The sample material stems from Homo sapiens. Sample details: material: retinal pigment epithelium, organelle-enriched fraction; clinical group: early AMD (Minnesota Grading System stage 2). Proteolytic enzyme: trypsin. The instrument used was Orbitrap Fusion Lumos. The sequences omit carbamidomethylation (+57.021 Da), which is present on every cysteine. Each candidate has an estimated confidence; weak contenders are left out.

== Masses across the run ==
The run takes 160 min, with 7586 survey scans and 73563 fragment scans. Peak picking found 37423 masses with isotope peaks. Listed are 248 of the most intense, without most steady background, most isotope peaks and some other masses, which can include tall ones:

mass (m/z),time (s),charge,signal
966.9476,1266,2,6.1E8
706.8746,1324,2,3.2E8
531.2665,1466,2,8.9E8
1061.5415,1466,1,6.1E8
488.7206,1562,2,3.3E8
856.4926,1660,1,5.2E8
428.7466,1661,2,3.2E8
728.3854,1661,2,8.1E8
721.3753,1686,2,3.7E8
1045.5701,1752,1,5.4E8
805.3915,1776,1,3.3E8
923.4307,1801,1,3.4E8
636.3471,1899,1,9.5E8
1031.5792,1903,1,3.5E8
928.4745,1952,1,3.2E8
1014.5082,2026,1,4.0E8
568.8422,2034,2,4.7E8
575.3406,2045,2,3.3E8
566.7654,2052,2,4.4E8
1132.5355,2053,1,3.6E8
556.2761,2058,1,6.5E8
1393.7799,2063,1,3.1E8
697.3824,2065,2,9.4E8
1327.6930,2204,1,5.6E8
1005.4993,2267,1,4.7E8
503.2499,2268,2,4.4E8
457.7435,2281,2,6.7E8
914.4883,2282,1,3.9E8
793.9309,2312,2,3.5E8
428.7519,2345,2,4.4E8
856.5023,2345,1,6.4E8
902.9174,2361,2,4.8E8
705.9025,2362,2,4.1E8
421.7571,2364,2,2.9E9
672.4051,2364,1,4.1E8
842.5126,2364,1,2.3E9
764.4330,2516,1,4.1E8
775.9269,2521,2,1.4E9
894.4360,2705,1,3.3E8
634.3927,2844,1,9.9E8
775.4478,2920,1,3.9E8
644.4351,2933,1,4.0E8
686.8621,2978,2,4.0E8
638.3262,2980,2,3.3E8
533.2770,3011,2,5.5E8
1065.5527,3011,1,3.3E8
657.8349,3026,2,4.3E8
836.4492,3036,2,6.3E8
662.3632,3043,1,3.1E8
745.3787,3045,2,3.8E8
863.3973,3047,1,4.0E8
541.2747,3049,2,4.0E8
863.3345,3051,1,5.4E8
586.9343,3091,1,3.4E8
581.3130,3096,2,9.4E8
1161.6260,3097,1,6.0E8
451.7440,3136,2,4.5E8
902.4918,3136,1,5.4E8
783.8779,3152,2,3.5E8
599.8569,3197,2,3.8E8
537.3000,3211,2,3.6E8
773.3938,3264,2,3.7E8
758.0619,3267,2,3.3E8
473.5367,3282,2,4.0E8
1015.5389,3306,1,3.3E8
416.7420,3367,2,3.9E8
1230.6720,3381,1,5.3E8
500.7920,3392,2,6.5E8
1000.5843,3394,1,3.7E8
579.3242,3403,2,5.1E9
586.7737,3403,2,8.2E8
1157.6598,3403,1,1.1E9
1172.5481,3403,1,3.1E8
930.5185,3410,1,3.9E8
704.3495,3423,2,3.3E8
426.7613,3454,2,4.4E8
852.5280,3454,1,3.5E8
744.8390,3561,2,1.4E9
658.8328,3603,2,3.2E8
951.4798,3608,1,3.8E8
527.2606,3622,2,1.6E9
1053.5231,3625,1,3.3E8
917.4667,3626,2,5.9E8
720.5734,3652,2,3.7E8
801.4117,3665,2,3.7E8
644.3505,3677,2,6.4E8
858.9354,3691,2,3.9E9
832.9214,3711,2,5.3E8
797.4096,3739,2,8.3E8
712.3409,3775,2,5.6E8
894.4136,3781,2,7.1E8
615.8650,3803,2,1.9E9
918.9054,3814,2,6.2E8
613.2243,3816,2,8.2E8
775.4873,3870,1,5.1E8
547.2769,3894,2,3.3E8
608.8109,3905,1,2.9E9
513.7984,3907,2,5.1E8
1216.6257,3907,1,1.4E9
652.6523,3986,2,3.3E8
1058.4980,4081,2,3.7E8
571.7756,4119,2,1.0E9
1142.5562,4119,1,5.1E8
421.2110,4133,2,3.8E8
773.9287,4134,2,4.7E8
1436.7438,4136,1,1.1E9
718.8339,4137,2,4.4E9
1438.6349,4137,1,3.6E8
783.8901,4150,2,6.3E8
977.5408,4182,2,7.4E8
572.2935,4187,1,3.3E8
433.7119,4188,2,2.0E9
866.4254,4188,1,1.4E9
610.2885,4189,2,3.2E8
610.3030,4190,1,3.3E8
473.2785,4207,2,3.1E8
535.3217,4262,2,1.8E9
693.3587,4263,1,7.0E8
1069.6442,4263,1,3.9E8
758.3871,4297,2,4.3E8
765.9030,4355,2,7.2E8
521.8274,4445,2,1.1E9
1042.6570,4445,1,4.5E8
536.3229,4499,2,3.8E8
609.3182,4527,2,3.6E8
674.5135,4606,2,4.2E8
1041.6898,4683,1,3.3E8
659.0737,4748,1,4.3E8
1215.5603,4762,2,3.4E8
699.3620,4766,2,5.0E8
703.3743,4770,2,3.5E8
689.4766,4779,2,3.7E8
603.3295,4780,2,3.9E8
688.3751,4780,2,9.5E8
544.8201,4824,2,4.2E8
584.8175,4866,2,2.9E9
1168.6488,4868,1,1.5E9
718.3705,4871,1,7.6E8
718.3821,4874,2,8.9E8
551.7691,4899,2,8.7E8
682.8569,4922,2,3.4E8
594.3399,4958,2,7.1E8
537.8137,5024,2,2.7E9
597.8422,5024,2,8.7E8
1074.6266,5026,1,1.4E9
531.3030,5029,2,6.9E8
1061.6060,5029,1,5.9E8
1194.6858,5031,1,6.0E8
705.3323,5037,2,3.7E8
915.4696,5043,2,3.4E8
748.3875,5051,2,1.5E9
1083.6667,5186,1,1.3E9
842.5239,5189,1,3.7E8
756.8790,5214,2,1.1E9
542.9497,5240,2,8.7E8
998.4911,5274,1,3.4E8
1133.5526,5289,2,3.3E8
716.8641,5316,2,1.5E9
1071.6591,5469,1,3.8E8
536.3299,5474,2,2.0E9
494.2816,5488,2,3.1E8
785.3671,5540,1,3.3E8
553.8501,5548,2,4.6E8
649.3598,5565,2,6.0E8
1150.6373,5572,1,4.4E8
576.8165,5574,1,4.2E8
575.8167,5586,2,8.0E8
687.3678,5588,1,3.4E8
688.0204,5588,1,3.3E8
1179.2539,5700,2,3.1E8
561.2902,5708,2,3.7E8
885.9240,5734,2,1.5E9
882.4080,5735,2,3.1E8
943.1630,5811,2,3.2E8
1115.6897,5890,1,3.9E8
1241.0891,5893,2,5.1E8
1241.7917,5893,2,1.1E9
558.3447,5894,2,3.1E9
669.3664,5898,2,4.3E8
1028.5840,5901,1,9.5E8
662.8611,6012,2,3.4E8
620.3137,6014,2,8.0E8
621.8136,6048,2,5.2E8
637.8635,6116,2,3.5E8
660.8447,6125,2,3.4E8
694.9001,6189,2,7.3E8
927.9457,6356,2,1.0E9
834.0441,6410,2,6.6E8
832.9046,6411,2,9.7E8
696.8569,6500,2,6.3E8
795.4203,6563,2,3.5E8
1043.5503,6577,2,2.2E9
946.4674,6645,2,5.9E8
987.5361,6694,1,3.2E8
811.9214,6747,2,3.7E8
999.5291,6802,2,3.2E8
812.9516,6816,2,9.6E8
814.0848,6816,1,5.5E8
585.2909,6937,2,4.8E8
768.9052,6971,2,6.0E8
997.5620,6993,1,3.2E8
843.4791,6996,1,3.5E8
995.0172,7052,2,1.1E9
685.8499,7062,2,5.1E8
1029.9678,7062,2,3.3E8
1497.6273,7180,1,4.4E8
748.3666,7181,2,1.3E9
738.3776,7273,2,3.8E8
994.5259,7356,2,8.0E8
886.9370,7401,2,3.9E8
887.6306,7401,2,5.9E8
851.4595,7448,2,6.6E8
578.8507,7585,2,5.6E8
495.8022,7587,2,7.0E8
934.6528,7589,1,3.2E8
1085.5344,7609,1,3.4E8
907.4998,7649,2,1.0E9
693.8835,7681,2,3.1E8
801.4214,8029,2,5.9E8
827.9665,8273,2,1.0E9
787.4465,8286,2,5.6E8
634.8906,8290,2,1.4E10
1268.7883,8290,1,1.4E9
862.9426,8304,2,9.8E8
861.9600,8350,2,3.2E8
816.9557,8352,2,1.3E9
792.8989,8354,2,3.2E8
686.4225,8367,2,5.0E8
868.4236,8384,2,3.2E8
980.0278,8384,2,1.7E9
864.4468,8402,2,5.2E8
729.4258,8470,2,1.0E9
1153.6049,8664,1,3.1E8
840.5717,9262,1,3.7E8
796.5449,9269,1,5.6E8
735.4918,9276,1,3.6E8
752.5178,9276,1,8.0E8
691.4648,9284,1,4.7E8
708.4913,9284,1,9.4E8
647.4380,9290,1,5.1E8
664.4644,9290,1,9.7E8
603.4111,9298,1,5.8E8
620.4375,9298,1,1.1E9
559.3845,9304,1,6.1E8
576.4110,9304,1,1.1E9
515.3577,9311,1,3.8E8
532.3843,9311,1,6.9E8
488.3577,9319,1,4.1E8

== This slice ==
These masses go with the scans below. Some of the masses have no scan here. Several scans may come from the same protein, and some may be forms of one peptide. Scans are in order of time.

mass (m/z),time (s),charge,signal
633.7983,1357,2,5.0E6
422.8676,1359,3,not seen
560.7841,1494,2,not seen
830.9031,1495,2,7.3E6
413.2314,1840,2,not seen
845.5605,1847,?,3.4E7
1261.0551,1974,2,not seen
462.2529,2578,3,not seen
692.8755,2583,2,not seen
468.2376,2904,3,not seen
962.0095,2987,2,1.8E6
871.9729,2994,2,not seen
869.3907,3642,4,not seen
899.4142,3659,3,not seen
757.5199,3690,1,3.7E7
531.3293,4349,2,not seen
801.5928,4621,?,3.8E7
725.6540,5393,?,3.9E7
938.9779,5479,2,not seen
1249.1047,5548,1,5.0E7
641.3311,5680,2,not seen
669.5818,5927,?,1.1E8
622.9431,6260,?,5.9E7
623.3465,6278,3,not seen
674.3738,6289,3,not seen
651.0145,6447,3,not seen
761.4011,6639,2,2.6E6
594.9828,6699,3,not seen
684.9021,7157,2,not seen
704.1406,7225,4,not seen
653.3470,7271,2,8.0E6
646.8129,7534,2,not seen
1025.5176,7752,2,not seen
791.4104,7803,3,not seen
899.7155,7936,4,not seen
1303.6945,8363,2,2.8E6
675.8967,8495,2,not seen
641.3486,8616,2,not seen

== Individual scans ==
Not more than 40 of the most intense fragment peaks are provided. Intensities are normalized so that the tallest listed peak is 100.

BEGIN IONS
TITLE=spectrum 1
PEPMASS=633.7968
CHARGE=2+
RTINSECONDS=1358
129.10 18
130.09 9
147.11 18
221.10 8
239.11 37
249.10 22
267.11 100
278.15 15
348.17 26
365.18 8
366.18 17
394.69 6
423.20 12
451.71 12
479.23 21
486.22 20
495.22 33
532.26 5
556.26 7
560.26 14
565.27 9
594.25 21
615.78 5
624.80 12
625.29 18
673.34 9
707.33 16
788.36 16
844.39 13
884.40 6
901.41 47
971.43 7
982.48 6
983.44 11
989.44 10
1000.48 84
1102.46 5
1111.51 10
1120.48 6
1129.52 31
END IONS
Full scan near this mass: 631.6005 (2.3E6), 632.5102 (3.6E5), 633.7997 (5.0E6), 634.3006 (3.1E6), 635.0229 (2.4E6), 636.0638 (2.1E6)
Proposed peptide: HEVGHIDNSMK
Chance of being right: 99%
From: Endoplasmic reticulum-Golgi intermediate compartment protein 1 (ERGIC1, Q969X5)
Fragment assignments:
mz,ion
129.10,y(1)-H2O
130.09,y(1)-NH3
147.11,y(1)
239.11,a(2)
249.10,b(2)-H2O
267.11,b(2)
278.15,y(2)
348.17,b(3)-H2O
365.18,y(3)
366.18,b(3)
394.69,b(7)^2
423.20,b(4)
451.71,b(8)^2
479.23,y(4)
486.22,b(9)-H2O^2
495.22,b(9)^2
532.26,a(5)
556.26,y(10)-H2O^2
560.26,b(5)
565.27,y(10)^2
594.25,y(5)
624.80,p-H2O^2
625.29,p-NH3^2
673.34,b(6)
707.33,y(6)
788.36,b(7)
844.39,y(7)
884.40,b(8)-H2O
901.41,y(8)
971.43,b(9)-H2O
982.48,y(9)-H2O
989.44,b(9)
1000.48,y(9)
1102.46,b(10)-H2O
1111.51,y(10)-H2O
1120.48,b(10)
1129.52,y(10)

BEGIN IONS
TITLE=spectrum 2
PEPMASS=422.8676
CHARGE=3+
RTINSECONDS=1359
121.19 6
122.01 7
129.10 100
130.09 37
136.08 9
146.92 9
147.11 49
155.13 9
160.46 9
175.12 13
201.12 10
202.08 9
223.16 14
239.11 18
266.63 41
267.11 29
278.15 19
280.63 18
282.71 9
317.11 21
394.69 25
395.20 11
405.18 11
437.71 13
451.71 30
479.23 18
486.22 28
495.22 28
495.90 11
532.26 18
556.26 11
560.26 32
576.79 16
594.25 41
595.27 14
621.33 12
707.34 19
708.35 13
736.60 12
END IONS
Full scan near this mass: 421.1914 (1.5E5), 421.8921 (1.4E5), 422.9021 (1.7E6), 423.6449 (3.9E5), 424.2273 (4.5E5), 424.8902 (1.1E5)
Same neutral mass as scan 1, in a different charge state and at about the same time. Shared peaks include that scan's b(7)^2, b(8)^2, b(9)^2, y(1), y(2), y(4), y(5) and y(6).
Proposed peptide: HEVGHIDNSMK
Chance of being right: 99%
From: Endoplasmic reticulum-Golgi intermediate compartment protein 1 (ERGIC1, Q969X5)
Fragment assignments:
mz,ion
129.10,y(1)-H2O
130.09,y(1)-NH3
147.11,y(1)
202.08,int. NS
239.11,a(2)
267.11,b(2)
278.15,y(2)
280.63,b(5)^2
317.11,int. DNS
394.69,b(7)^2
405.18,b(4)-H2O
451.71,b(8)^2
479.23,y(4)
486.22,b(9)-H2O^2
495.22,b(9)^2
556.26,y(10)-H2O^2
560.26,b(5)
594.25,y(5)
707.34,y(6)

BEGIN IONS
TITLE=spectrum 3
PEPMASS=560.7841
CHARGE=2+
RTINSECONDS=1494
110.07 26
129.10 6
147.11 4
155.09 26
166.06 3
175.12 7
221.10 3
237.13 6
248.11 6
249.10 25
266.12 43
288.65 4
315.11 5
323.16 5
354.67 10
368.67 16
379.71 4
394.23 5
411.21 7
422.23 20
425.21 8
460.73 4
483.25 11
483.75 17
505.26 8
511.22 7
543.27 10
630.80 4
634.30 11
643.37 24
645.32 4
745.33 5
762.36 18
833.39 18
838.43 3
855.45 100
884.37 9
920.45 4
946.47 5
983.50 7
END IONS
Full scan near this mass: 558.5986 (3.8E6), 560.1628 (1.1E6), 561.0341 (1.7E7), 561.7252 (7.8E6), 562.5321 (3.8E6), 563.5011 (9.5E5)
Proposed peptide: HQPDHAFLR
Chance of being right: 99%
From: Electrogenic sodium bicarbonate cotransporter 4 (SLC4A5, Q9BY07)
Fragment assignments:
mz,ion
110.07,imm H
175.12,y(1)
248.11,b(2)-H2O
249.10,b(2)-NH3
266.12,b(2)
483.25,y(8)-H2O^2
483.75,y(8)-NH3^2
643.37,y(5)
838.43,y(7)-NH3
855.45,y(7)
983.50,y(8)

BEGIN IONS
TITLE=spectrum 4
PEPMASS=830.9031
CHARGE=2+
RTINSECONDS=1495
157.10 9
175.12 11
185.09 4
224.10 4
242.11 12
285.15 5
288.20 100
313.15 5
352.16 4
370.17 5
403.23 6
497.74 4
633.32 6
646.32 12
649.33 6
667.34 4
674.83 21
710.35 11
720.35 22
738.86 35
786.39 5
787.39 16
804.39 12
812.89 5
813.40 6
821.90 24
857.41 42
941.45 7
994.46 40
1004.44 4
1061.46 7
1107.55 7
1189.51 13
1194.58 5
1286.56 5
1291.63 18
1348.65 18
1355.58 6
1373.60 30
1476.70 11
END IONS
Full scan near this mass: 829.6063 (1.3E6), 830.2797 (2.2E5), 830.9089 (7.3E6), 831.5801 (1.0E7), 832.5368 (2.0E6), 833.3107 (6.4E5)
Proposed peptide: SPGAGPSLHHSTEDLR
Chance of being right: 99%
From: Electrogenic sodium bicarbonate cotransporter 4 (SLC4A5, Q9BY07)
Fragment assignments:
mz,ion
157.10,a(2)
175.12,y(1)
185.09,b(2)
224.10,b(3)-H2O
242.11,b(3)
285.15,a(4)
288.20,y(2)
313.15,b(4)
352.16,b(5)-H2O
370.17,b(5)
403.23,y(3)
497.74,y(8)^2
633.32,y(5)
646.32,y(11)^2
649.33,b(8)-H2O
667.34,b(8)
674.83,y(12)^2
710.35,y(13)^2
720.35,y(6)
738.86,y(14)^2
786.39,b(9)-H2O
787.39,y(15)^2
804.39,b(9)
821.90,p-H2O^2
857.41,y(7)
941.45,b(10)
994.46,y(8)
1107.55,y(9)
1194.58,y(10)
1291.63,y(11)
1348.65,y(12)
1355.58,b(14)-H2O
1373.60,b(14)
1476.70,y(14)

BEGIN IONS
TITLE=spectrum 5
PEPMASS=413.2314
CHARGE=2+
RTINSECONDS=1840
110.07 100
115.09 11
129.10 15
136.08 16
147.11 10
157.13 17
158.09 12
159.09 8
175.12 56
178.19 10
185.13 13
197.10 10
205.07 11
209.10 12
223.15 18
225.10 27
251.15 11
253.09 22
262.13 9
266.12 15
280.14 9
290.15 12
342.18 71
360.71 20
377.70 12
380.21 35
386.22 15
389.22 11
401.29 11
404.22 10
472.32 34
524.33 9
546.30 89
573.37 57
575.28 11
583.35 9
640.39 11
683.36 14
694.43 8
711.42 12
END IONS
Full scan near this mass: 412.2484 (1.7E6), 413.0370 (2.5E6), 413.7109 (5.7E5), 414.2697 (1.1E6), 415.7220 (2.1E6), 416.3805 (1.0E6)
Proposed peptide: S[Formyl]HTALLR
Chance of being right: 80%
Next best: [Formyl]-SHTALLR, 10%
From: Lysosome-associated membrane glycoprotein 2 (LAMP2, P13473)
Fragment assignments for the leading candidate:
mz,ion
110.07,imm H
158.09,y(1)-NH3
175.12,y(1)
225.10,a(2)
253.09,b(2)
401.29,y(3)
404.22,p-H2O^2
472.32,y(4)
573.37,y(5)

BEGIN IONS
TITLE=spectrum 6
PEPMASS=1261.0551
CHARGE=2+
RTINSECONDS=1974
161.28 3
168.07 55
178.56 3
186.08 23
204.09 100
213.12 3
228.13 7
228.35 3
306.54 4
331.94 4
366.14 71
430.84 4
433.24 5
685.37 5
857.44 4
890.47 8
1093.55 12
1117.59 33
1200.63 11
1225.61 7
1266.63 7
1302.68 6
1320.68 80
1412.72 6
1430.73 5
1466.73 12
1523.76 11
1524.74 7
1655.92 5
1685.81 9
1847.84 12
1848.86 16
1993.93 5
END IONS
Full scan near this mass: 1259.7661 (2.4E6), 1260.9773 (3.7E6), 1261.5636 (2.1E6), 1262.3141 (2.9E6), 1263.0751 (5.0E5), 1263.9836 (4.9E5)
Proposed peptide: VQPFN[Glycan:HexNAc3Hex4Fuc1]VTQGK
Chance of being right: 90%
From: Lysosome-associated membrane glycoprotein 2 (LAMP2, P13473)
Fragment assignments:
mz,ion
168.07,HexNAc-2H2O oxonium
186.08,HexNAc-H2O oxonium
204.09,HexNAc oxonium
228.13,b(2)
366.14,HexHexNAc oxonium
433.24,y(4)
685.37,b(6)
890.47,y(8)
1117.59,Y0
1320.68,Y1
1466.73,Y1+Fuc
1523.76,Y2
1685.81,Y3
1847.84,Y4
1848.86,Y4 isotope

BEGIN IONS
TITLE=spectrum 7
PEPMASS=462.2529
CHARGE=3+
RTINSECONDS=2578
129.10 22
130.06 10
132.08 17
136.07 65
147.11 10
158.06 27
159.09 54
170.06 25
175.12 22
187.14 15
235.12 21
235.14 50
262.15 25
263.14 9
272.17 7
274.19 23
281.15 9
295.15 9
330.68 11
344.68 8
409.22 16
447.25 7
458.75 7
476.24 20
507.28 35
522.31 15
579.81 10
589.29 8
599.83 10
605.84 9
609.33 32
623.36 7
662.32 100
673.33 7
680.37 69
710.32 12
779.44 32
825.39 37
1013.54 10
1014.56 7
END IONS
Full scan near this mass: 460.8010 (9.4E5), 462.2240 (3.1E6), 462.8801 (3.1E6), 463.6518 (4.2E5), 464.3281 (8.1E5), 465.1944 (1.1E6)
Proposed peptide: WGKPHVASLSFR
Chance of being right: 99%
From: Anion exchange protein 2 (SLC4A2, P04920) (or a close relative)
Fragment assignments:
mz,ion
159.09,imm W
175.12,y(1)
295.15,b(5)-NH3^2
344.68,b(6)-NH3^2
409.22,y(3)
458.75,y(8)^2
507.28,y(9)^2
522.31,y(4)
589.29,b(5)-NH3
599.83,y(11)^2
609.33,y(5)
680.37,y(6)
779.44,y(7)
1013.54,y(9)

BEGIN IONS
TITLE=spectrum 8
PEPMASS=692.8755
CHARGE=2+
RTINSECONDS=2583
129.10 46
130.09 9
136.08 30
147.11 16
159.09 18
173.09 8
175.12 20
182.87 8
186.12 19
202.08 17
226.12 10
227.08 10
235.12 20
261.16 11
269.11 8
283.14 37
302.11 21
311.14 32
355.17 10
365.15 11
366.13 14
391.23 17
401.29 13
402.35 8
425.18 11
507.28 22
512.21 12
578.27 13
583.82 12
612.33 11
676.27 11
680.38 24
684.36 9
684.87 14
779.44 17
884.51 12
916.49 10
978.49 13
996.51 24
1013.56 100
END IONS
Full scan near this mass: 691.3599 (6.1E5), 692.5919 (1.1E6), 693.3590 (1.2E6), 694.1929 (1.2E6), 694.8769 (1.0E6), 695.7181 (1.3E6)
The same neutral mass as scan 7, in a different charge state and at about the same time. Recurring here: scan 7's y(1), y(6), y(7), y(9) and y(9)^2.
Proposed peptide: WGKPHVASLSFR
Chance of being right: 90%
From: Anion exchange protein 2 (SLC4A2, P04920) (or a close relative)
Fragment assignments:
mz,ion
159.09,imm W
175.12,y(1)
355.17,b(3)-NH3
507.28,y(9)^2
680.38,y(6)
684.36,p-NH3^2
779.44,y(7)
916.49,y(8)
996.51,y(9)-NH3
1013.56,y(9)

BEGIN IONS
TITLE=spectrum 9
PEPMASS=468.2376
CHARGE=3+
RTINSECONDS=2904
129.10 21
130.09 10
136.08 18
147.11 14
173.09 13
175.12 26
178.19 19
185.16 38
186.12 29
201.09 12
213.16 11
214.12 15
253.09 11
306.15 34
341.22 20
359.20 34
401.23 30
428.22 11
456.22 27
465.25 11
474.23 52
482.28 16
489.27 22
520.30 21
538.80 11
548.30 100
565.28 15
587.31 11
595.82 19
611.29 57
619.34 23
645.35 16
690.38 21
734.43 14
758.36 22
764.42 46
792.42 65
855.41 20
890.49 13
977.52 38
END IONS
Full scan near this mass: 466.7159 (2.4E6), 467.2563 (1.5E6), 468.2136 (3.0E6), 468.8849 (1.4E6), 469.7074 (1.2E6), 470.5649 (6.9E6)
Proposed peptide: RPFFPFHS[Formyl]PSR
Chance of being right: 90%
From: Alpha-crystallin B chain (CRYAB, P02511)
Fragment assignments:
mz,ion
175.12,y(1)
253.09,int. HS[Formyl]
306.15,y(5)^2
359.20,y(3)
401.23,b(3)
456.22,y(4)-H2O
465.25,b(7)^2
474.23,y(4)
520.30,a(4)
548.30,b(4)
611.29,y(5)
645.35,b(5)
758.36,y(6)
764.42,a(6)
792.42,b(6)
855.41,y(7)

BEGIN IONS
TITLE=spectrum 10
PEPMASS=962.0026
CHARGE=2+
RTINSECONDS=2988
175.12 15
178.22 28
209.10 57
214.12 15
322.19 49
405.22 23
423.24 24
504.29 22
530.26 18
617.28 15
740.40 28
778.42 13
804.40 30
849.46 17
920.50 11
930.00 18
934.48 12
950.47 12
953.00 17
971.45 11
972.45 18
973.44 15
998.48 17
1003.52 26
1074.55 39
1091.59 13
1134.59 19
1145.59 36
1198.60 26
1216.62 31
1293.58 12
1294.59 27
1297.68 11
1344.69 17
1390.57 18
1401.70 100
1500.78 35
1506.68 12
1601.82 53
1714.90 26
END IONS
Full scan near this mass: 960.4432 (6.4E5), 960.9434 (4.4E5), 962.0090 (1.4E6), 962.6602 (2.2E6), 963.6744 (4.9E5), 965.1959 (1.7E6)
Proposed peptide: AHLTVGQAAAGGSGNLLTER
Chance of being right: 99%
From: Plakophilin-2 (PKP2, Q99959)
Fragment assignments:
mz,ion
175.12,y(1)
209.10,b(2)
214.12,int. AAA
322.19,b(3)
405.22,b(4)-H2O
423.24,b(4)
504.29,b(5)-H2O
778.42,b(8)
849.46,b(9)
920.50,b(10)
953.00,p-H2O^2
1003.52,y(10)
1074.55,y(11)
1145.59,y(12)
1216.62,y(13)
1344.69,y(14)
1401.70,y(15)
1500.78,y(16)
1601.82,y(17)
1714.90,y(18)

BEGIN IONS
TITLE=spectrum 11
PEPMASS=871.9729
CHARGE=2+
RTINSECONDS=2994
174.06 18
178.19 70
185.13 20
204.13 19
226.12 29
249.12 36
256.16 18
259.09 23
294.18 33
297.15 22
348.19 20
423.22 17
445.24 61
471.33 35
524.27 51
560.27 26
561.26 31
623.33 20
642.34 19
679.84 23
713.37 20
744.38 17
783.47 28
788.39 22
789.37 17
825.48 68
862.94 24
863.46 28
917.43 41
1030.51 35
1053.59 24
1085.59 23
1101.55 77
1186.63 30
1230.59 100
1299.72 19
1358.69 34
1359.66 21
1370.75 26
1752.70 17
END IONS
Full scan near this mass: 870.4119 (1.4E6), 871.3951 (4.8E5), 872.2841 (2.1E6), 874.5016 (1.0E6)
Proposed peptide: FPQALTSNTPLKPSNK
Chance of being right: 90%
From: Inner nuclear membrane protein Man1 (LEMD3, Q9Y2U8)
Fragment assignments:
mz,ion
445.24,y(4)
783.47,y(7)
863.46,p-NH3^2
1085.59,y(10)
1186.63,y(11)
1299.72,y(12)
1370.75,y(13)
Likely also present: LAAEKEALEQVAEEGR (2+), giving b(2) 185.13, b(3) 256.16, b(6) 642.34, y(8) 917.43, y(9) 1030.51, y(10) 1101.55, y(11) 1230.59

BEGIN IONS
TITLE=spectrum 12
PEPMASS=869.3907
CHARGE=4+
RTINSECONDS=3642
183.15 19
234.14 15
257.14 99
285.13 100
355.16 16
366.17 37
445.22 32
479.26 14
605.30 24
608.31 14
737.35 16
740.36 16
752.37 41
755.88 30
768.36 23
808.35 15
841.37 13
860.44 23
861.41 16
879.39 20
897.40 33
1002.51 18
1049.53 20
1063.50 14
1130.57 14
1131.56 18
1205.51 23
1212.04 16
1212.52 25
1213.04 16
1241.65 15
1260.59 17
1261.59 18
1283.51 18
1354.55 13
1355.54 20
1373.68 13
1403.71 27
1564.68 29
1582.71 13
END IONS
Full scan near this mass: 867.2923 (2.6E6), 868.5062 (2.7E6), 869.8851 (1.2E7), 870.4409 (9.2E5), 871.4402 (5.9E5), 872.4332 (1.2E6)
Proposed peptide: HFPEAGIHYPDSTTGDGKPLATDYNGN[Ammonia-loss]CSLEK
Chance of being right: 20%
Next best: HFPEAGIHYPDSTTGDGKPLATDYN[Ammonia-loss]GNCSLEK, 20%
From: NADH dehydrogenase [ubiquinone] 1 alpha subcomplex subunit 10, mitochondrial (NDUFA10, O95299), if the peptide is right
Fragment assignments for the leading candidate:
mz,ion
257.14,a(2)
285.13,b(2)
355.16,int. PEAG
445.22,b(8)^2
605.30,int. PEAGIH
752.37,b(7)
808.35,y(23)^3
1212.04,y(23)^2
1283.51,y(11)
1354.55,y(12)
1355.54,y(12) isotope
1564.68,y(14)

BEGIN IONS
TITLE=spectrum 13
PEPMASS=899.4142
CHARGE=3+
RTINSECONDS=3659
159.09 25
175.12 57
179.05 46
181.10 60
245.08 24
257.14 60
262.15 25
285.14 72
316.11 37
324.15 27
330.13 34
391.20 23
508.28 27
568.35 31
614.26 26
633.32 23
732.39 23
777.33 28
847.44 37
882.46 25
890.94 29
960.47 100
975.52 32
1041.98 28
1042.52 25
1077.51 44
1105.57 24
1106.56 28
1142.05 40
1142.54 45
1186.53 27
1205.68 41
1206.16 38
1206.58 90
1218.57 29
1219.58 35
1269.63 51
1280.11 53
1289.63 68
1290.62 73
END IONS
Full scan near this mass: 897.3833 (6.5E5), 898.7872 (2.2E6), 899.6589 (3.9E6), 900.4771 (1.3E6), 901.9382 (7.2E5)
Proposed peptide: HFEEAYPNCTVLEARPCYNVAR
Chance of being right: 90%
From: Mechanosensitive cation channel TMEM63B (TMEM63B, Q5T3F8)
Fragment assignments:
mz,ion
175.12,y(1)
257.14,a(2)
285.14,b(2)
330.13,int. EEA
614.26,b(5)
777.33,b(6)
960.47,y(16)^2
1041.98,y(17)^2
1077.51,y(18)^2
1106.56,y(9)
1142.05,y(19)^2
1206.58,y(20)^2
1218.57,y(10)-NH3
1219.58,y(10)-NH3 isotope
1280.11,y(21)^2

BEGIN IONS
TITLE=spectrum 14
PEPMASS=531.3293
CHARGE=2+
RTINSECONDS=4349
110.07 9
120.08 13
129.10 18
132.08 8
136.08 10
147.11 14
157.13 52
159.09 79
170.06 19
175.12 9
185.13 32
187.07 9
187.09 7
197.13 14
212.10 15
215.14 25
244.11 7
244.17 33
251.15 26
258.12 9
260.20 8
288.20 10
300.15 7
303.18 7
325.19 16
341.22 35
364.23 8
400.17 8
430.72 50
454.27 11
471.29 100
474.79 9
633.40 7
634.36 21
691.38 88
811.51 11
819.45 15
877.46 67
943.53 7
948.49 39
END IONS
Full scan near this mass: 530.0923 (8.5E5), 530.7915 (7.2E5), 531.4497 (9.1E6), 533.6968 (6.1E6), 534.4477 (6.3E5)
Proposed peptide: LHLLLMPPK
Chance of being right: 99%
From: Anion exchange protein 2 (SLC4A2, P04920)
Fragment assignments:
mz,ion
110.07,imm H
129.10,y(1)-H2O
147.11,y(1)
244.17,y(2)
251.15,b(2)
341.22,y(3)
364.23,b(3)
474.79,y(8)^2
811.51,y(7)

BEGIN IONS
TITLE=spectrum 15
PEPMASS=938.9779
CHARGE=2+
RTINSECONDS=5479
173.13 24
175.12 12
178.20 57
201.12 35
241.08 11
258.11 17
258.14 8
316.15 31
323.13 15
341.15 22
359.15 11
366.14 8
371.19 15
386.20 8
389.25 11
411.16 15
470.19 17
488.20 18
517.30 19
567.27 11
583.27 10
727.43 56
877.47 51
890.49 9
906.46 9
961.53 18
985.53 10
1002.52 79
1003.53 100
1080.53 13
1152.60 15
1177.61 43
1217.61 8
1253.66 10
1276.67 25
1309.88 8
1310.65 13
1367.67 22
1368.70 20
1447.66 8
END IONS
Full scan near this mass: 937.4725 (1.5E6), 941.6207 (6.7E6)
Proposed peptide: ETQELVSEAYPILEQK
Chance of being right: 95%
From: Vezatin (VEZT, Q9HBM0)
Fragment assignments:
mz,ion
258.14,y(2)-NH3
316.15,int. VSE
341.15,b(3)-H2O
359.15,b(3)
371.19,int. QEL
386.20,y(3)-H2O
470.19,b(4)-H2O
488.20,b(4)
517.30,y(4)
583.27,b(5)-H2O
727.43,y(6)
890.49,y(7)
961.53,y(8)
1177.61,y(10)
1276.67,y(11)

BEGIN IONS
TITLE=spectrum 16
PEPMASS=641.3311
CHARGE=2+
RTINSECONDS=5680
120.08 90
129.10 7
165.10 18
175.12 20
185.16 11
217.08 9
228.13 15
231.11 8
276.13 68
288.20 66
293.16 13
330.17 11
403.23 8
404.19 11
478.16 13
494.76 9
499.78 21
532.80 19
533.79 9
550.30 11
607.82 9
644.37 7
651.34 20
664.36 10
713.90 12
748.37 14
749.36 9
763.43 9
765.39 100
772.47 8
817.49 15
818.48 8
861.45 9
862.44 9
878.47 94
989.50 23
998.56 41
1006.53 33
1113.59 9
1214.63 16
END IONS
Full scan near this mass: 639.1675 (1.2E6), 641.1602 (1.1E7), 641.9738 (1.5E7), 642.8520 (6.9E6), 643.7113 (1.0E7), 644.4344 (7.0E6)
Proposed peptide: GAFQINTFDLR
Chance of being right: 99%
From: Lysosome-associated membrane glycoprotein 2 (LAMP2, P13473)
Fragment assignments:
mz,ion
120.08,imm F
175.12,y(1)
228.13,int. IN
276.13,b(3)
288.20,y(2)
403.23,y(3)
404.19,b(4)
494.76,y(8)-H2O^2
550.30,y(4)
651.34,y(5)
748.37,y(6)-NH3
765.39,y(6)
861.45,y(7)-NH3
878.47,y(7)
989.50,y(8)-NH3
1006.53,y(8)

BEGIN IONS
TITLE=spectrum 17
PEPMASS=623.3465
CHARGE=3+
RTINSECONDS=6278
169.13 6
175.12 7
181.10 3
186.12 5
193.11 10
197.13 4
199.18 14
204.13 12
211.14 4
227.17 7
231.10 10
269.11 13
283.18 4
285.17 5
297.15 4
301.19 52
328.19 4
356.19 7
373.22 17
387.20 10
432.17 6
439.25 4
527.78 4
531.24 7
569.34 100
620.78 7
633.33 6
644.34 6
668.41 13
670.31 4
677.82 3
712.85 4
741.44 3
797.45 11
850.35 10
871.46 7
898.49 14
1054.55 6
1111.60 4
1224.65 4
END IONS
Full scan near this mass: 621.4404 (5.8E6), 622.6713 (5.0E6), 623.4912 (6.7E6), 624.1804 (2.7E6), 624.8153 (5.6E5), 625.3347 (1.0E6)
Proposed peptide: LIQSAMLGGVTEVPVPTR
Chance of being right: 99%
From: Electrogenic sodium bicarbonate cotransporter 4 (SLC4A5, Q9BY07)
Fragment assignments:
mz,ion
169.13,int. VP-CO
175.12,y(1)
197.13,int. VP
199.18,a(2)
227.17,b(2)
231.10,int. TE
285.17,y(5)^2
356.19,y(3)-NH3
373.22,y(3)
569.34,y(5)
644.34,b(6)
668.41,y(6)
797.45,y(7)
871.46,b(9)
898.49,y(8)
1054.55,b(11)-NH3
1111.60,y(11)
Likely also present: HMYVFGDFKDVLIPGK (3+), giving y(2) 204.13, b(2) 269.11, y(3) 301.19, b(3) 432.17, y(7) 741.44, b(7) 850.35

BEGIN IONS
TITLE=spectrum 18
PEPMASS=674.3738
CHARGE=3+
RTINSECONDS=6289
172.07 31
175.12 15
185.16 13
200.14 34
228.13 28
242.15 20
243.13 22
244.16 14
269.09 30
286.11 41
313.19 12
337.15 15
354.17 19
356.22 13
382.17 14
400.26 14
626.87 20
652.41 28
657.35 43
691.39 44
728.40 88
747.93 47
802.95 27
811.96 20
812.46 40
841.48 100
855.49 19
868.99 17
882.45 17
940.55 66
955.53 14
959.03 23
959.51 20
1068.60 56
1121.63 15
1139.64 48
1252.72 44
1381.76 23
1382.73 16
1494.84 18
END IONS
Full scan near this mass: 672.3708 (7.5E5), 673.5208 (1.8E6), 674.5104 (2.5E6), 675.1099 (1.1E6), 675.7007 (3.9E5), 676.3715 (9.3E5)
Proposed peptide: NGNLQLELAQVLAQERPK
Chance of being right: 99%
From: Fatty acid synthase (FASN, P49327)
Fragment assignments:
mz,ion
172.07,b(2)
200.14,int. NL-CO
228.13,int. NL
242.15,int. LQ
243.13,int. LE
244.16,y(2)
269.09,b(3)-NH3
286.11,b(3)
313.19,int. LAQ
356.22,int. LEL
382.17,b(4)-NH3
400.26,y(3)
626.87,y(11)^2
657.35,y(5)
691.39,y(12)^2
728.40,y(6)
747.93,y(13)^2
802.95,y(14)-H2O^2
811.96,y(14)^2
841.48,y(7)
882.45,b(8)
940.55,y(8)
1068.60,y(9)
1121.63,y(10)-H2O
1139.64,y(10)
1252.72,y(11)
1381.76,y(12)
1494.84,y(13)

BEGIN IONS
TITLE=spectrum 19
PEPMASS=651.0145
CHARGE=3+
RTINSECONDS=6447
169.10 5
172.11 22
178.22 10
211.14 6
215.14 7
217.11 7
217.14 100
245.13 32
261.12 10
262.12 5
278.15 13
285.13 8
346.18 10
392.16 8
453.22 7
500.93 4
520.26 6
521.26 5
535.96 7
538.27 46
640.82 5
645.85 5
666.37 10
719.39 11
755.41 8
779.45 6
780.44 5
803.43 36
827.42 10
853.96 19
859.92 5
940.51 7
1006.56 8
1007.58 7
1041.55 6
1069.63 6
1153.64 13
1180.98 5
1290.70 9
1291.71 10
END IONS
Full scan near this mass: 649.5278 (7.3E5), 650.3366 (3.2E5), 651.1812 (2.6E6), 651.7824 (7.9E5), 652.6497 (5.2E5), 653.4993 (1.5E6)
Proposed peptide: MLTPAFHFNILKPYMK
Chance of being right: 99%
From: Cytochrome P450 4F11 (CYP4F11, Q9HBI6) (or a close relative)
Fragment assignments:
mz,ion
169.10,int. PA
215.14,int. LT
217.14,a(2)
245.13,b(2)
261.12,y(2)-NH3
278.15,y(2)
285.13,int. FH
346.18,b(3)
392.16,int. PYM
453.22,int. PAFH
521.26,b(9)-H2O^2
535.96,y(13)^3
538.27,y(4)
645.85,y(10)^2
666.37,y(5)
719.39,y(11)^2
779.45,y(6)
803.43,y(13)^2
853.96,y(14)^2
1153.64,y(9)
1290.70,y(10)
1291.71,y(10) isotope

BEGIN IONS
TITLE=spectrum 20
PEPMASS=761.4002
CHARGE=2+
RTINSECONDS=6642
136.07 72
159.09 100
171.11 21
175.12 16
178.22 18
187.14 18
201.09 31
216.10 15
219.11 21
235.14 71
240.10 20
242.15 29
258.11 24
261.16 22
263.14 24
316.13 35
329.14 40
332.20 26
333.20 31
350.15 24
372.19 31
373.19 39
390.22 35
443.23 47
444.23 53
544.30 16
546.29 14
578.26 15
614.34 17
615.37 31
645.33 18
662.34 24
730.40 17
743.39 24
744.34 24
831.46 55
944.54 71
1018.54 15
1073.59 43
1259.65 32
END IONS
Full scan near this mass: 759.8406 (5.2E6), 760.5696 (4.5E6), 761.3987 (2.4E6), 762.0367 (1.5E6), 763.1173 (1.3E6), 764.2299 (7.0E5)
Proposed peptide: VYWELTDLNQIK
Chance of being right: 99%
From: T-cell immunomodulatory protein (ITFG1, Q8TB96)
Fragment assignments:
mz,ion
136.07,imm Y
159.09,imm W
235.14,a(2)
242.15,int. QI
263.14,b(2)
316.13,int. WE
350.15,int. YW
578.26,b(4)
615.37,y(5)
730.40,y(6)
831.46,y(7)
944.54,y(8)
1073.59,y(9)
1259.65,y(10)

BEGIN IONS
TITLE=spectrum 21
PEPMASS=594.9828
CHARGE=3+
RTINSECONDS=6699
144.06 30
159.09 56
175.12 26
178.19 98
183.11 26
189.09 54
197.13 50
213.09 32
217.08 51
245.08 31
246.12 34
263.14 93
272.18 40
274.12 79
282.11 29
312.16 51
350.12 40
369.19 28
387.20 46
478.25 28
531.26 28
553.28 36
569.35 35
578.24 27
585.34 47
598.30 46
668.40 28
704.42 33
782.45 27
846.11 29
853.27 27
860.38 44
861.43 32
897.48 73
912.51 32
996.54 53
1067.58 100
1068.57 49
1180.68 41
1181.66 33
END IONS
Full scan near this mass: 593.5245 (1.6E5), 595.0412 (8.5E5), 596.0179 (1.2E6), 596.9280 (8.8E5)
Proposed peptide: DTLSWLAVDNVAHTIK
Chance of being right: 99%
From: Major histocompatibility complex class I-related protein 1 (MR1, Q95460)
Fragment assignments:
mz,ion
159.09,imm W
189.09,a(2)
217.08,b(2)
312.16,b(3)-H2O
369.19,int. LSW-H2O
387.20,int. LSW
569.35,y(5)
668.40,y(6)
782.45,y(7)
897.48,y(8)
996.54,y(9)
1067.58,y(10)
1180.68,y(11)

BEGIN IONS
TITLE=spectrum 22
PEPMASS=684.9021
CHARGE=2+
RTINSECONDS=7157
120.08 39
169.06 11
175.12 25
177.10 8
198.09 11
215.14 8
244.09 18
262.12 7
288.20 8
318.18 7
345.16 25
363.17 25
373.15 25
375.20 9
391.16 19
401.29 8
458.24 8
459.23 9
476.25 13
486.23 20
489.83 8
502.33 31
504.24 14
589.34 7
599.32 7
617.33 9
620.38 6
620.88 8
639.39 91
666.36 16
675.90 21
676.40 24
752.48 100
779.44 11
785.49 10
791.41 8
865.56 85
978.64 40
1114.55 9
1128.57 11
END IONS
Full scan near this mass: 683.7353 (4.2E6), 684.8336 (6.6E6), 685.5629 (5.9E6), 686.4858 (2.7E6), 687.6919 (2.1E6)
Proposed peptide: EGGFLLLHTLLR
Chance of being right: 99%
From: Fatty acid synthase (FASN, P49327)
Fragment assignments:
mz,ion
120.08,imm F
169.06,b(2)-H2O
175.12,y(1)
215.14,int. TL
244.09,b(3)
262.12,int. GGF
288.20,y(2)
318.18,int. GFL
363.17,a(4)
373.15,b(4)-H2O
375.20,int. GGFL
391.16,b(4)
401.29,y(3)
476.25,a(5)
486.23,b(5)-H2O
489.83,y(8)^2
502.33,y(4)
504.24,b(5)
589.34,a(6)
599.32,b(6)-H2O
617.33,b(6)
620.38,y(11)^2
620.88,y(11)^2 isotope
639.39,y(5)
675.90,p-H2O^2
676.40,p-H2O^2 isotope
752.48,y(6)
865.56,y(7)
978.64,y(8)

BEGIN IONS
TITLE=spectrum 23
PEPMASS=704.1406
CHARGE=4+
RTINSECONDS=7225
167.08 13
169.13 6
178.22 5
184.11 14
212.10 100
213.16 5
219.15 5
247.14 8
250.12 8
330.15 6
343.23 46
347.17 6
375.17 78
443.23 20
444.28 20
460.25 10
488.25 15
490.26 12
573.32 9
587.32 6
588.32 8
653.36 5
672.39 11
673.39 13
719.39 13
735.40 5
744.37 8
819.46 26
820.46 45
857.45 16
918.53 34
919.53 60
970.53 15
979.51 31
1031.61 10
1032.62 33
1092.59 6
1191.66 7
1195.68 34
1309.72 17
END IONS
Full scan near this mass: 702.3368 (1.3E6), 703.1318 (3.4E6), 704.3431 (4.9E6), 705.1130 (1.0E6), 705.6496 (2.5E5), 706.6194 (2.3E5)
Proposed peptide: KQEWTAIIPNSQLIVIPYPHNVPR
Chance of being right: 90%
From: T-cell immunomodulatory protein (ITFG1, Q8TB96)
Fragment assignments:
mz,ion
490.26,y(8)^2
719.39,y(6)
744.37,b(6)
857.45,b(7)
970.53,b(8)
979.51,y(8)
1092.59,y(9)
1191.66,y(10)

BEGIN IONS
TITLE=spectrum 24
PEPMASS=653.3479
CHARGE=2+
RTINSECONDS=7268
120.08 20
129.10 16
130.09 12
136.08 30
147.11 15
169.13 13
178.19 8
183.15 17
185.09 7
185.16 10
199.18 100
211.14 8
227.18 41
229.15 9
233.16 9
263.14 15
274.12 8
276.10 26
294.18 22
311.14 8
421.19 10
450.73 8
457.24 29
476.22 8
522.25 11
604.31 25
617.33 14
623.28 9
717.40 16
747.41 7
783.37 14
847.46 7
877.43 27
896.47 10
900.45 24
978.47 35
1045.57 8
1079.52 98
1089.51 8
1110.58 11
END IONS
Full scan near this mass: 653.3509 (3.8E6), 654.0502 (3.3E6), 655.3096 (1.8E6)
Proposed peptide: LLTTCLFYFK
Chance of being right: 99%
From: Maestro heat-like repeat-containing protein family member 1 (MROH1, Q8NDA8)
Fragment assignments:
mz,ion
120.08,imm F
129.10,y(1)-H2O
130.09,y(1)-NH3
136.08,imm Y
147.11,y(1)
199.18,a(2)
227.18,b(2)
274.12,int. CL
294.18,y(2)
421.19,int. CLF
457.24,y(3)
476.22,int. LTTC
604.31,y(4)
717.40,y(5)
877.43,y(6)
978.47,y(7)
1079.52,y(8)

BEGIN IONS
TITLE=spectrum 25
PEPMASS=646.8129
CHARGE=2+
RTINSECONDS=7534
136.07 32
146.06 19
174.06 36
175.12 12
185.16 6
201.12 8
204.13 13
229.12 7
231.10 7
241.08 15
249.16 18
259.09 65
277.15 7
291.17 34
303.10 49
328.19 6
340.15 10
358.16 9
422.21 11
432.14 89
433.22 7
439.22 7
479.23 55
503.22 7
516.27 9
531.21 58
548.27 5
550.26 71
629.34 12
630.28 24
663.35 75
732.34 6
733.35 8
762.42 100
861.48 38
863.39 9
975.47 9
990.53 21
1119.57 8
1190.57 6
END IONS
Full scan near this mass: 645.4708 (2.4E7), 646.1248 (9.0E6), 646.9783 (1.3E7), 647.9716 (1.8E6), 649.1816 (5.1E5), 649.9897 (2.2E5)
Proposed peptide: [Acetyl]-MEEVVIAGMSGK
Chance of being right: 99%
From: Fatty acid synthase (FASN, P49327)
Fragment assignments:
mz,ion
146.06,a(1)
174.06,b(1)
201.12,int. EV-CO
204.13,y(2)
229.12,int. EV
231.10,int. EE-CO
241.08,int. EE-H2O
259.09,int. EE
291.17,y(3)
303.10,b(2)
328.19,int. EVV
340.15,int. EEV-H2O
358.16,int. EEV
422.21,y(4)
432.14,b(3)
479.23,y(5)
503.22,a(4)
531.21,b(4)
550.26,y(6)
630.28,b(5)
663.35,y(7)
762.42,y(8)
861.48,y(9)
990.53,y(10)
1119.57,y(11)

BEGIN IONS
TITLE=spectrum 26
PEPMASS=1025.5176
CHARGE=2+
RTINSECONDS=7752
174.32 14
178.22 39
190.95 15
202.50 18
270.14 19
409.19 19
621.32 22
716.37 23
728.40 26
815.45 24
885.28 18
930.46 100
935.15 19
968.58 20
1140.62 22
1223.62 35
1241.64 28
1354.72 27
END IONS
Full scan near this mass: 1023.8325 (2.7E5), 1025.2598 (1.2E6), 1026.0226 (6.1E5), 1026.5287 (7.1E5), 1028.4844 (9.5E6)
Proposed peptide: YRIPADVDPLTITSSLSSD
Chance of being right: 90%
From: Alpha-crystallin B chain (CRYAB, P02511)
Fragment assignments:
mz,ion
621.32,b(11)^2
716.37,b(6)
728.40,b(13)^2
815.45,b(7)
930.46,b(8)
1140.62,b(10)
1223.62,b(11)-H2O
1241.64,b(11)
1354.72,b(12)

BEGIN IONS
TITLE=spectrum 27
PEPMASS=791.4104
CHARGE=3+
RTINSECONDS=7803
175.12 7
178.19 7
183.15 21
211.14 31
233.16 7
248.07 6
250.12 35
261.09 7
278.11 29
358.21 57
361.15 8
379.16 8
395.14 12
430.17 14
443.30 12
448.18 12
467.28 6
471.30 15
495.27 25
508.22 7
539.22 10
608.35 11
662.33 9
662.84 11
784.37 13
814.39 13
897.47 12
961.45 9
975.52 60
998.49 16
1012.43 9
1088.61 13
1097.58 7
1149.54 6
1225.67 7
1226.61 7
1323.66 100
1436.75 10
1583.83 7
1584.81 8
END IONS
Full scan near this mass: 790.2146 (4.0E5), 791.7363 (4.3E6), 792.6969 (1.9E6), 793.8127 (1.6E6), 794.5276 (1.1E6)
Proposed peptide: NYTSIPIFLPEVTIGAHQTDR
Chance of being right: 99%
From: NADH dehydrogenase [ubiquinone] 1 alpha subcomplex subunit 10, mitochondrial (NDUFA10, O95299)
Fragment assignments:
mz,ion
175.12,y(1)
183.15,int. IP-CO
211.14,int. IP
250.12,a(2)
261.09,b(2)-NH3
278.11,b(2)
358.21,int. PIF
361.15,b(3)-H2O
379.16,b(3)
448.18,b(4)-H2O
471.30,int. IPIF
662.33,y(12)^2
662.84,y(12)^2 isotope
784.37,y(7)
897.47,y(16)^2
998.49,y(9)
1097.58,y(10)
1226.61,y(11)
1323.66,y(12)
1436.75,y(13)
1583.83,y(14)

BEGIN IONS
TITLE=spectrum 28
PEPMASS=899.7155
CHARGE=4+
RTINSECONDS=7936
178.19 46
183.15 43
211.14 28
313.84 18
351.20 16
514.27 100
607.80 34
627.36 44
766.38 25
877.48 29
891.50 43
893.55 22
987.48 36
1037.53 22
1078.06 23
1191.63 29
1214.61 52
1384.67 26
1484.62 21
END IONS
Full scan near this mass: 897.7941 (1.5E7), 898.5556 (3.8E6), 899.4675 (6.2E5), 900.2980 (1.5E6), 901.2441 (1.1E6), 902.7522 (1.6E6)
Proposed peptide: KGHELVNIYCPIVVSNAGLFNTYEHLLPGNAR
Chance of being right: 60%
From: All-trans-retinol 13,14-reductase (RETSAT, Q6NUM9), if the peptide is right
Fragment assignments:
mz,ion
183.15,int. PI-CO
211.14,int. PI
514.27,y(5)
607.80,b(10)^2
627.36,y(6)
766.38,y(13)^2
891.50,b(8)
987.48,y(18)^2
1037.53,b(9)-NH3
1078.06,y(20)-NH3^2
1191.63,y(22)^2
1214.61,b(10)
1384.67,y(12)

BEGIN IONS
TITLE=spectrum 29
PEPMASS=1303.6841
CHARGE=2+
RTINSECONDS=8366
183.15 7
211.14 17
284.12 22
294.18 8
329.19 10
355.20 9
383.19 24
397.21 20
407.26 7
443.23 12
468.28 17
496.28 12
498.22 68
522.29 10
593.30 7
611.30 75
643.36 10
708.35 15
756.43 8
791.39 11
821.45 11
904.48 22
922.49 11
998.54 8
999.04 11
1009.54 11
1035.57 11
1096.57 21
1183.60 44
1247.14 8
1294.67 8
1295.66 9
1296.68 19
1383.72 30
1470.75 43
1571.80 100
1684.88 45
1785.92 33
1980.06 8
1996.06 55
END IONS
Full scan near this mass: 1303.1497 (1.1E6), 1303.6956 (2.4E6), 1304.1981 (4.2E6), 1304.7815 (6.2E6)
Proposed peptide: IPADVDPLTITSSLSSD[Dehydrated]GVLTVNGPR
Chance of being right: 85%
From: Alpha-crystallin B chain (CRYAB, P02511)
Fragment assignments:
mz,ion
183.15,a(2)
211.14,b(2)
284.12,int. PAD
329.19,y(3)
383.19,int. PADV
397.21,b(4)
443.23,y(4)
468.28,a(5)
496.28,b(5)
498.22,int. PADVD
593.30,b(6)-H2O
611.30,b(6)
643.36,y(6)
708.35,b(7)
756.43,y(7)
821.45,b(8)
904.48,b(9)-H2O
922.49,b(9)
998.54,y(20)^2
999.04,y(20)^2 isotope
1009.54,y(10)
1035.57,b(10)
1096.57,y(11)
1183.60,y(12)
1247.14,y(25)^2
1294.67,p-H2O^2
1296.68,y(13)
1383.72,y(14)
1470.75,y(15)
1571.80,y(16)
1684.88,y(17)
1785.92,y(18)
1996.06,y(20)

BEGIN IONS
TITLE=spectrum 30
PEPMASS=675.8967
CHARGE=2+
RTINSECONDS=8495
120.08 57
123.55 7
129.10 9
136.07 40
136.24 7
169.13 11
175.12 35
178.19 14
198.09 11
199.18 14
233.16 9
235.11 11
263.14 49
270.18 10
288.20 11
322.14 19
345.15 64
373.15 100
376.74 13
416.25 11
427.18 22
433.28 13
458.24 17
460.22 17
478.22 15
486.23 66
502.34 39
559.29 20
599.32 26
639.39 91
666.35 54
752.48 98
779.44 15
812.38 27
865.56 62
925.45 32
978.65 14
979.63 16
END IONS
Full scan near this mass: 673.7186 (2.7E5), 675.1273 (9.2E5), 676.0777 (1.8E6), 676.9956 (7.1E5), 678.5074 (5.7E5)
Relative to scan 22, this peptide measures about 18.01 Da lighter. Recurring here: scan 22's y(1), y(2), y(4), y(5), y(6), y(7) and y(8). Moved by the same mass: scan 22's b(4) to 373.15, b(5) to 486.23, b(6) to 599.32.
Proposed peptide: [Glu->pyro-Glu]-EGGFLLLHTLLR
Chance of being right: 75%
From: Fatty acid synthase (FASN, P49327), if the peptide is right
Fragment assignments:
mz,ion
120.08,imm F
175.12,y(1)
198.09,a(3)
288.20,y(2)
345.15,a(4)
373.15,b(4)
376.74,y(6)^2
433.28,y(7)^2
458.24,a(5)
486.23,b(5)
502.34,y(4)
599.32,b(6)
639.39,y(5)
752.48,y(6)
865.56,y(7)
978.65,y(8)

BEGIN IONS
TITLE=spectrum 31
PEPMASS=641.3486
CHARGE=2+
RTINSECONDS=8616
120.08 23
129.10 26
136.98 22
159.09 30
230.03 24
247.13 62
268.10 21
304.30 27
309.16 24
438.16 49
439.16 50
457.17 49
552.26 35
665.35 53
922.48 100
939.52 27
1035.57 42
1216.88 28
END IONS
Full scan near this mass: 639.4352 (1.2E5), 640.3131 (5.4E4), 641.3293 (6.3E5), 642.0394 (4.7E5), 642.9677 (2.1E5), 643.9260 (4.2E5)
Proposed peptide: LPEDPLLSGLLD
Chance of being right: 80%
From: Fatty acid synthase (FASN, P49327), if the peptide is right
Fragment assignments:
mz,ion
247.13,y(2)
552.26,b(5)
665.35,b(6)
922.48,b(9)
1035.57,b(10)

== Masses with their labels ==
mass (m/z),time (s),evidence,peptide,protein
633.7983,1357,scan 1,HEVGHIDNSMK,ERGIC1
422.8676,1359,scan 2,HEVGHIDNSMK,ERGIC1
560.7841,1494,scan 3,HQPDHAFLR,SLC4A5
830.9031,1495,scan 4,SPGAGPSLHHSTEDLR,SLC4A5
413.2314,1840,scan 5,S[Formyl]HTALLR (site uncertain),LAMP2
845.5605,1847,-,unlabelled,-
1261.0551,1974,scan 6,VQPFN[Glycan:HexNAc3Hex4Fuc1]VTQGK,LAMP2
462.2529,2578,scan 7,WGKPHVASLSFR,SLC4A2 (or a close relative)
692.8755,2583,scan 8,WGKPHVASLSFR,SLC4A2 (or a close relative)
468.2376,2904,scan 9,RPFFPFHS[Formyl]PSR,CRYAB
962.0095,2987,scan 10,AHLTVGQAAAGGSGNLLTER,PKP2
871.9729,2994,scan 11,FPQALTSNTPLKPSNK,LEMD3
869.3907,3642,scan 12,HFPEAGIHYPDSTTGDGKPLATDYNGN[Ammonia-loss]CSLEK (only a guess),"NDUFA10, if the peptide is right"
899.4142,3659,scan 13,HFEEAYPNCTVLEARPCYNVAR,TMEM63B
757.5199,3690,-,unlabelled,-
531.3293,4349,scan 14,LHLLLMPPK,SLC4A2
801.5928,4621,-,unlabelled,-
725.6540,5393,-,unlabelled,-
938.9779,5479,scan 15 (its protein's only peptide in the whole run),ETQELVSEAYPILEQK,VEZT (rests on one peptide)
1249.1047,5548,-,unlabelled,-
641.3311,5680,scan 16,GAFQINTFDLR,LAMP2
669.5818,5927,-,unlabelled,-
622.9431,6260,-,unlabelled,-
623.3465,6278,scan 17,LIQSAMLGGVTEVPVPTR,SLC4A5
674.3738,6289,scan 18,NGNLQLELAQVLAQERPK,FASN
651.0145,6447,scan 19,MLTPAFHFNILKPYMK,CYP4F11 (or a close relative)
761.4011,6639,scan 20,VYWELTDLNQIK,ITFG1
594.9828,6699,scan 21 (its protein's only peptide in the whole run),DTLSWLAVDNVAHTIK,MR1 (rests on one peptide)
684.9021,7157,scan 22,EGGFLLLHTLLR,FASN
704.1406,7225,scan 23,KQEWTAIIPNSQLIVIPYPHNVPR,ITFG1
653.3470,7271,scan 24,LLTTCLFYFK,MROH1
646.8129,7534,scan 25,[Acetyl]-MEEVVIAGMSGK,FASN
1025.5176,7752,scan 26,YRIPADVDPLTITSSLSSD,CRYAB
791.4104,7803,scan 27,NYTSIPIFLPEVTIGAHQTDR,NDUFA10
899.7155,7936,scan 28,KGHELVNIYCPIVVSNAGLFNTYEHLLPGNAR (uncertain),"RETSAT, if the peptide is right"
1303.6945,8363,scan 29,IPADVDPLTITSSLSSD[Dehydrated]GVLTVNGPR,CRYAB
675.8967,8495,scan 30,[Glu->pyro-Glu]-EGGFLLLHTLLR (uncertain),"FASN, if the peptide is right"
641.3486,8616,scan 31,LPEDPLLSGLLD (uncertain),"FASN, if the peptide is right"

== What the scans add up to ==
- Scans 3, 4 and 17: 3 peptides of Electrogenic sodium bicarbonate cotransporter 4 (SLC4A5, Q9BY07). These scans cover residues 245-260, 325-342 and 1002-1010 of its 1137 residues.
- Scans 5, 6 and 16: 3 peptides of Lysosome-associated membrane glycoprotein 2 (LAMP2, P13473). These scans cover residues 267-273 and 341-361 of its 410 residues.
- Scans 7, 8 and 14: 2 peptides of Anion exchange protein 2 (SLC4A2, P04920). These scans cover residues 360-371 and 1139-1147 of its 1241 residues. 1 of the peptides could also come from a close relative.
- Scans 9, 26 and 29: 3 peptides of Alpha-crystallin B chain (CRYAB, P02511). These scans cover residues 12-22 and 122-149 of its 175 residues.
- Scans 18, 22 and 25: 3 peptides of Fatty acid synthase (FASN, P49327). These scans cover residues 1-12, 1191-1208 and 1338-1349 of its 2511 residues. Scans 30 and 31 may belong here too.
- Scans 20 and 23: 2 peptides of T-cell immunomodulatory protein (ITFG1, Q8TB96). These scans cover residues 383-394 and 530-553 of its 612 residues.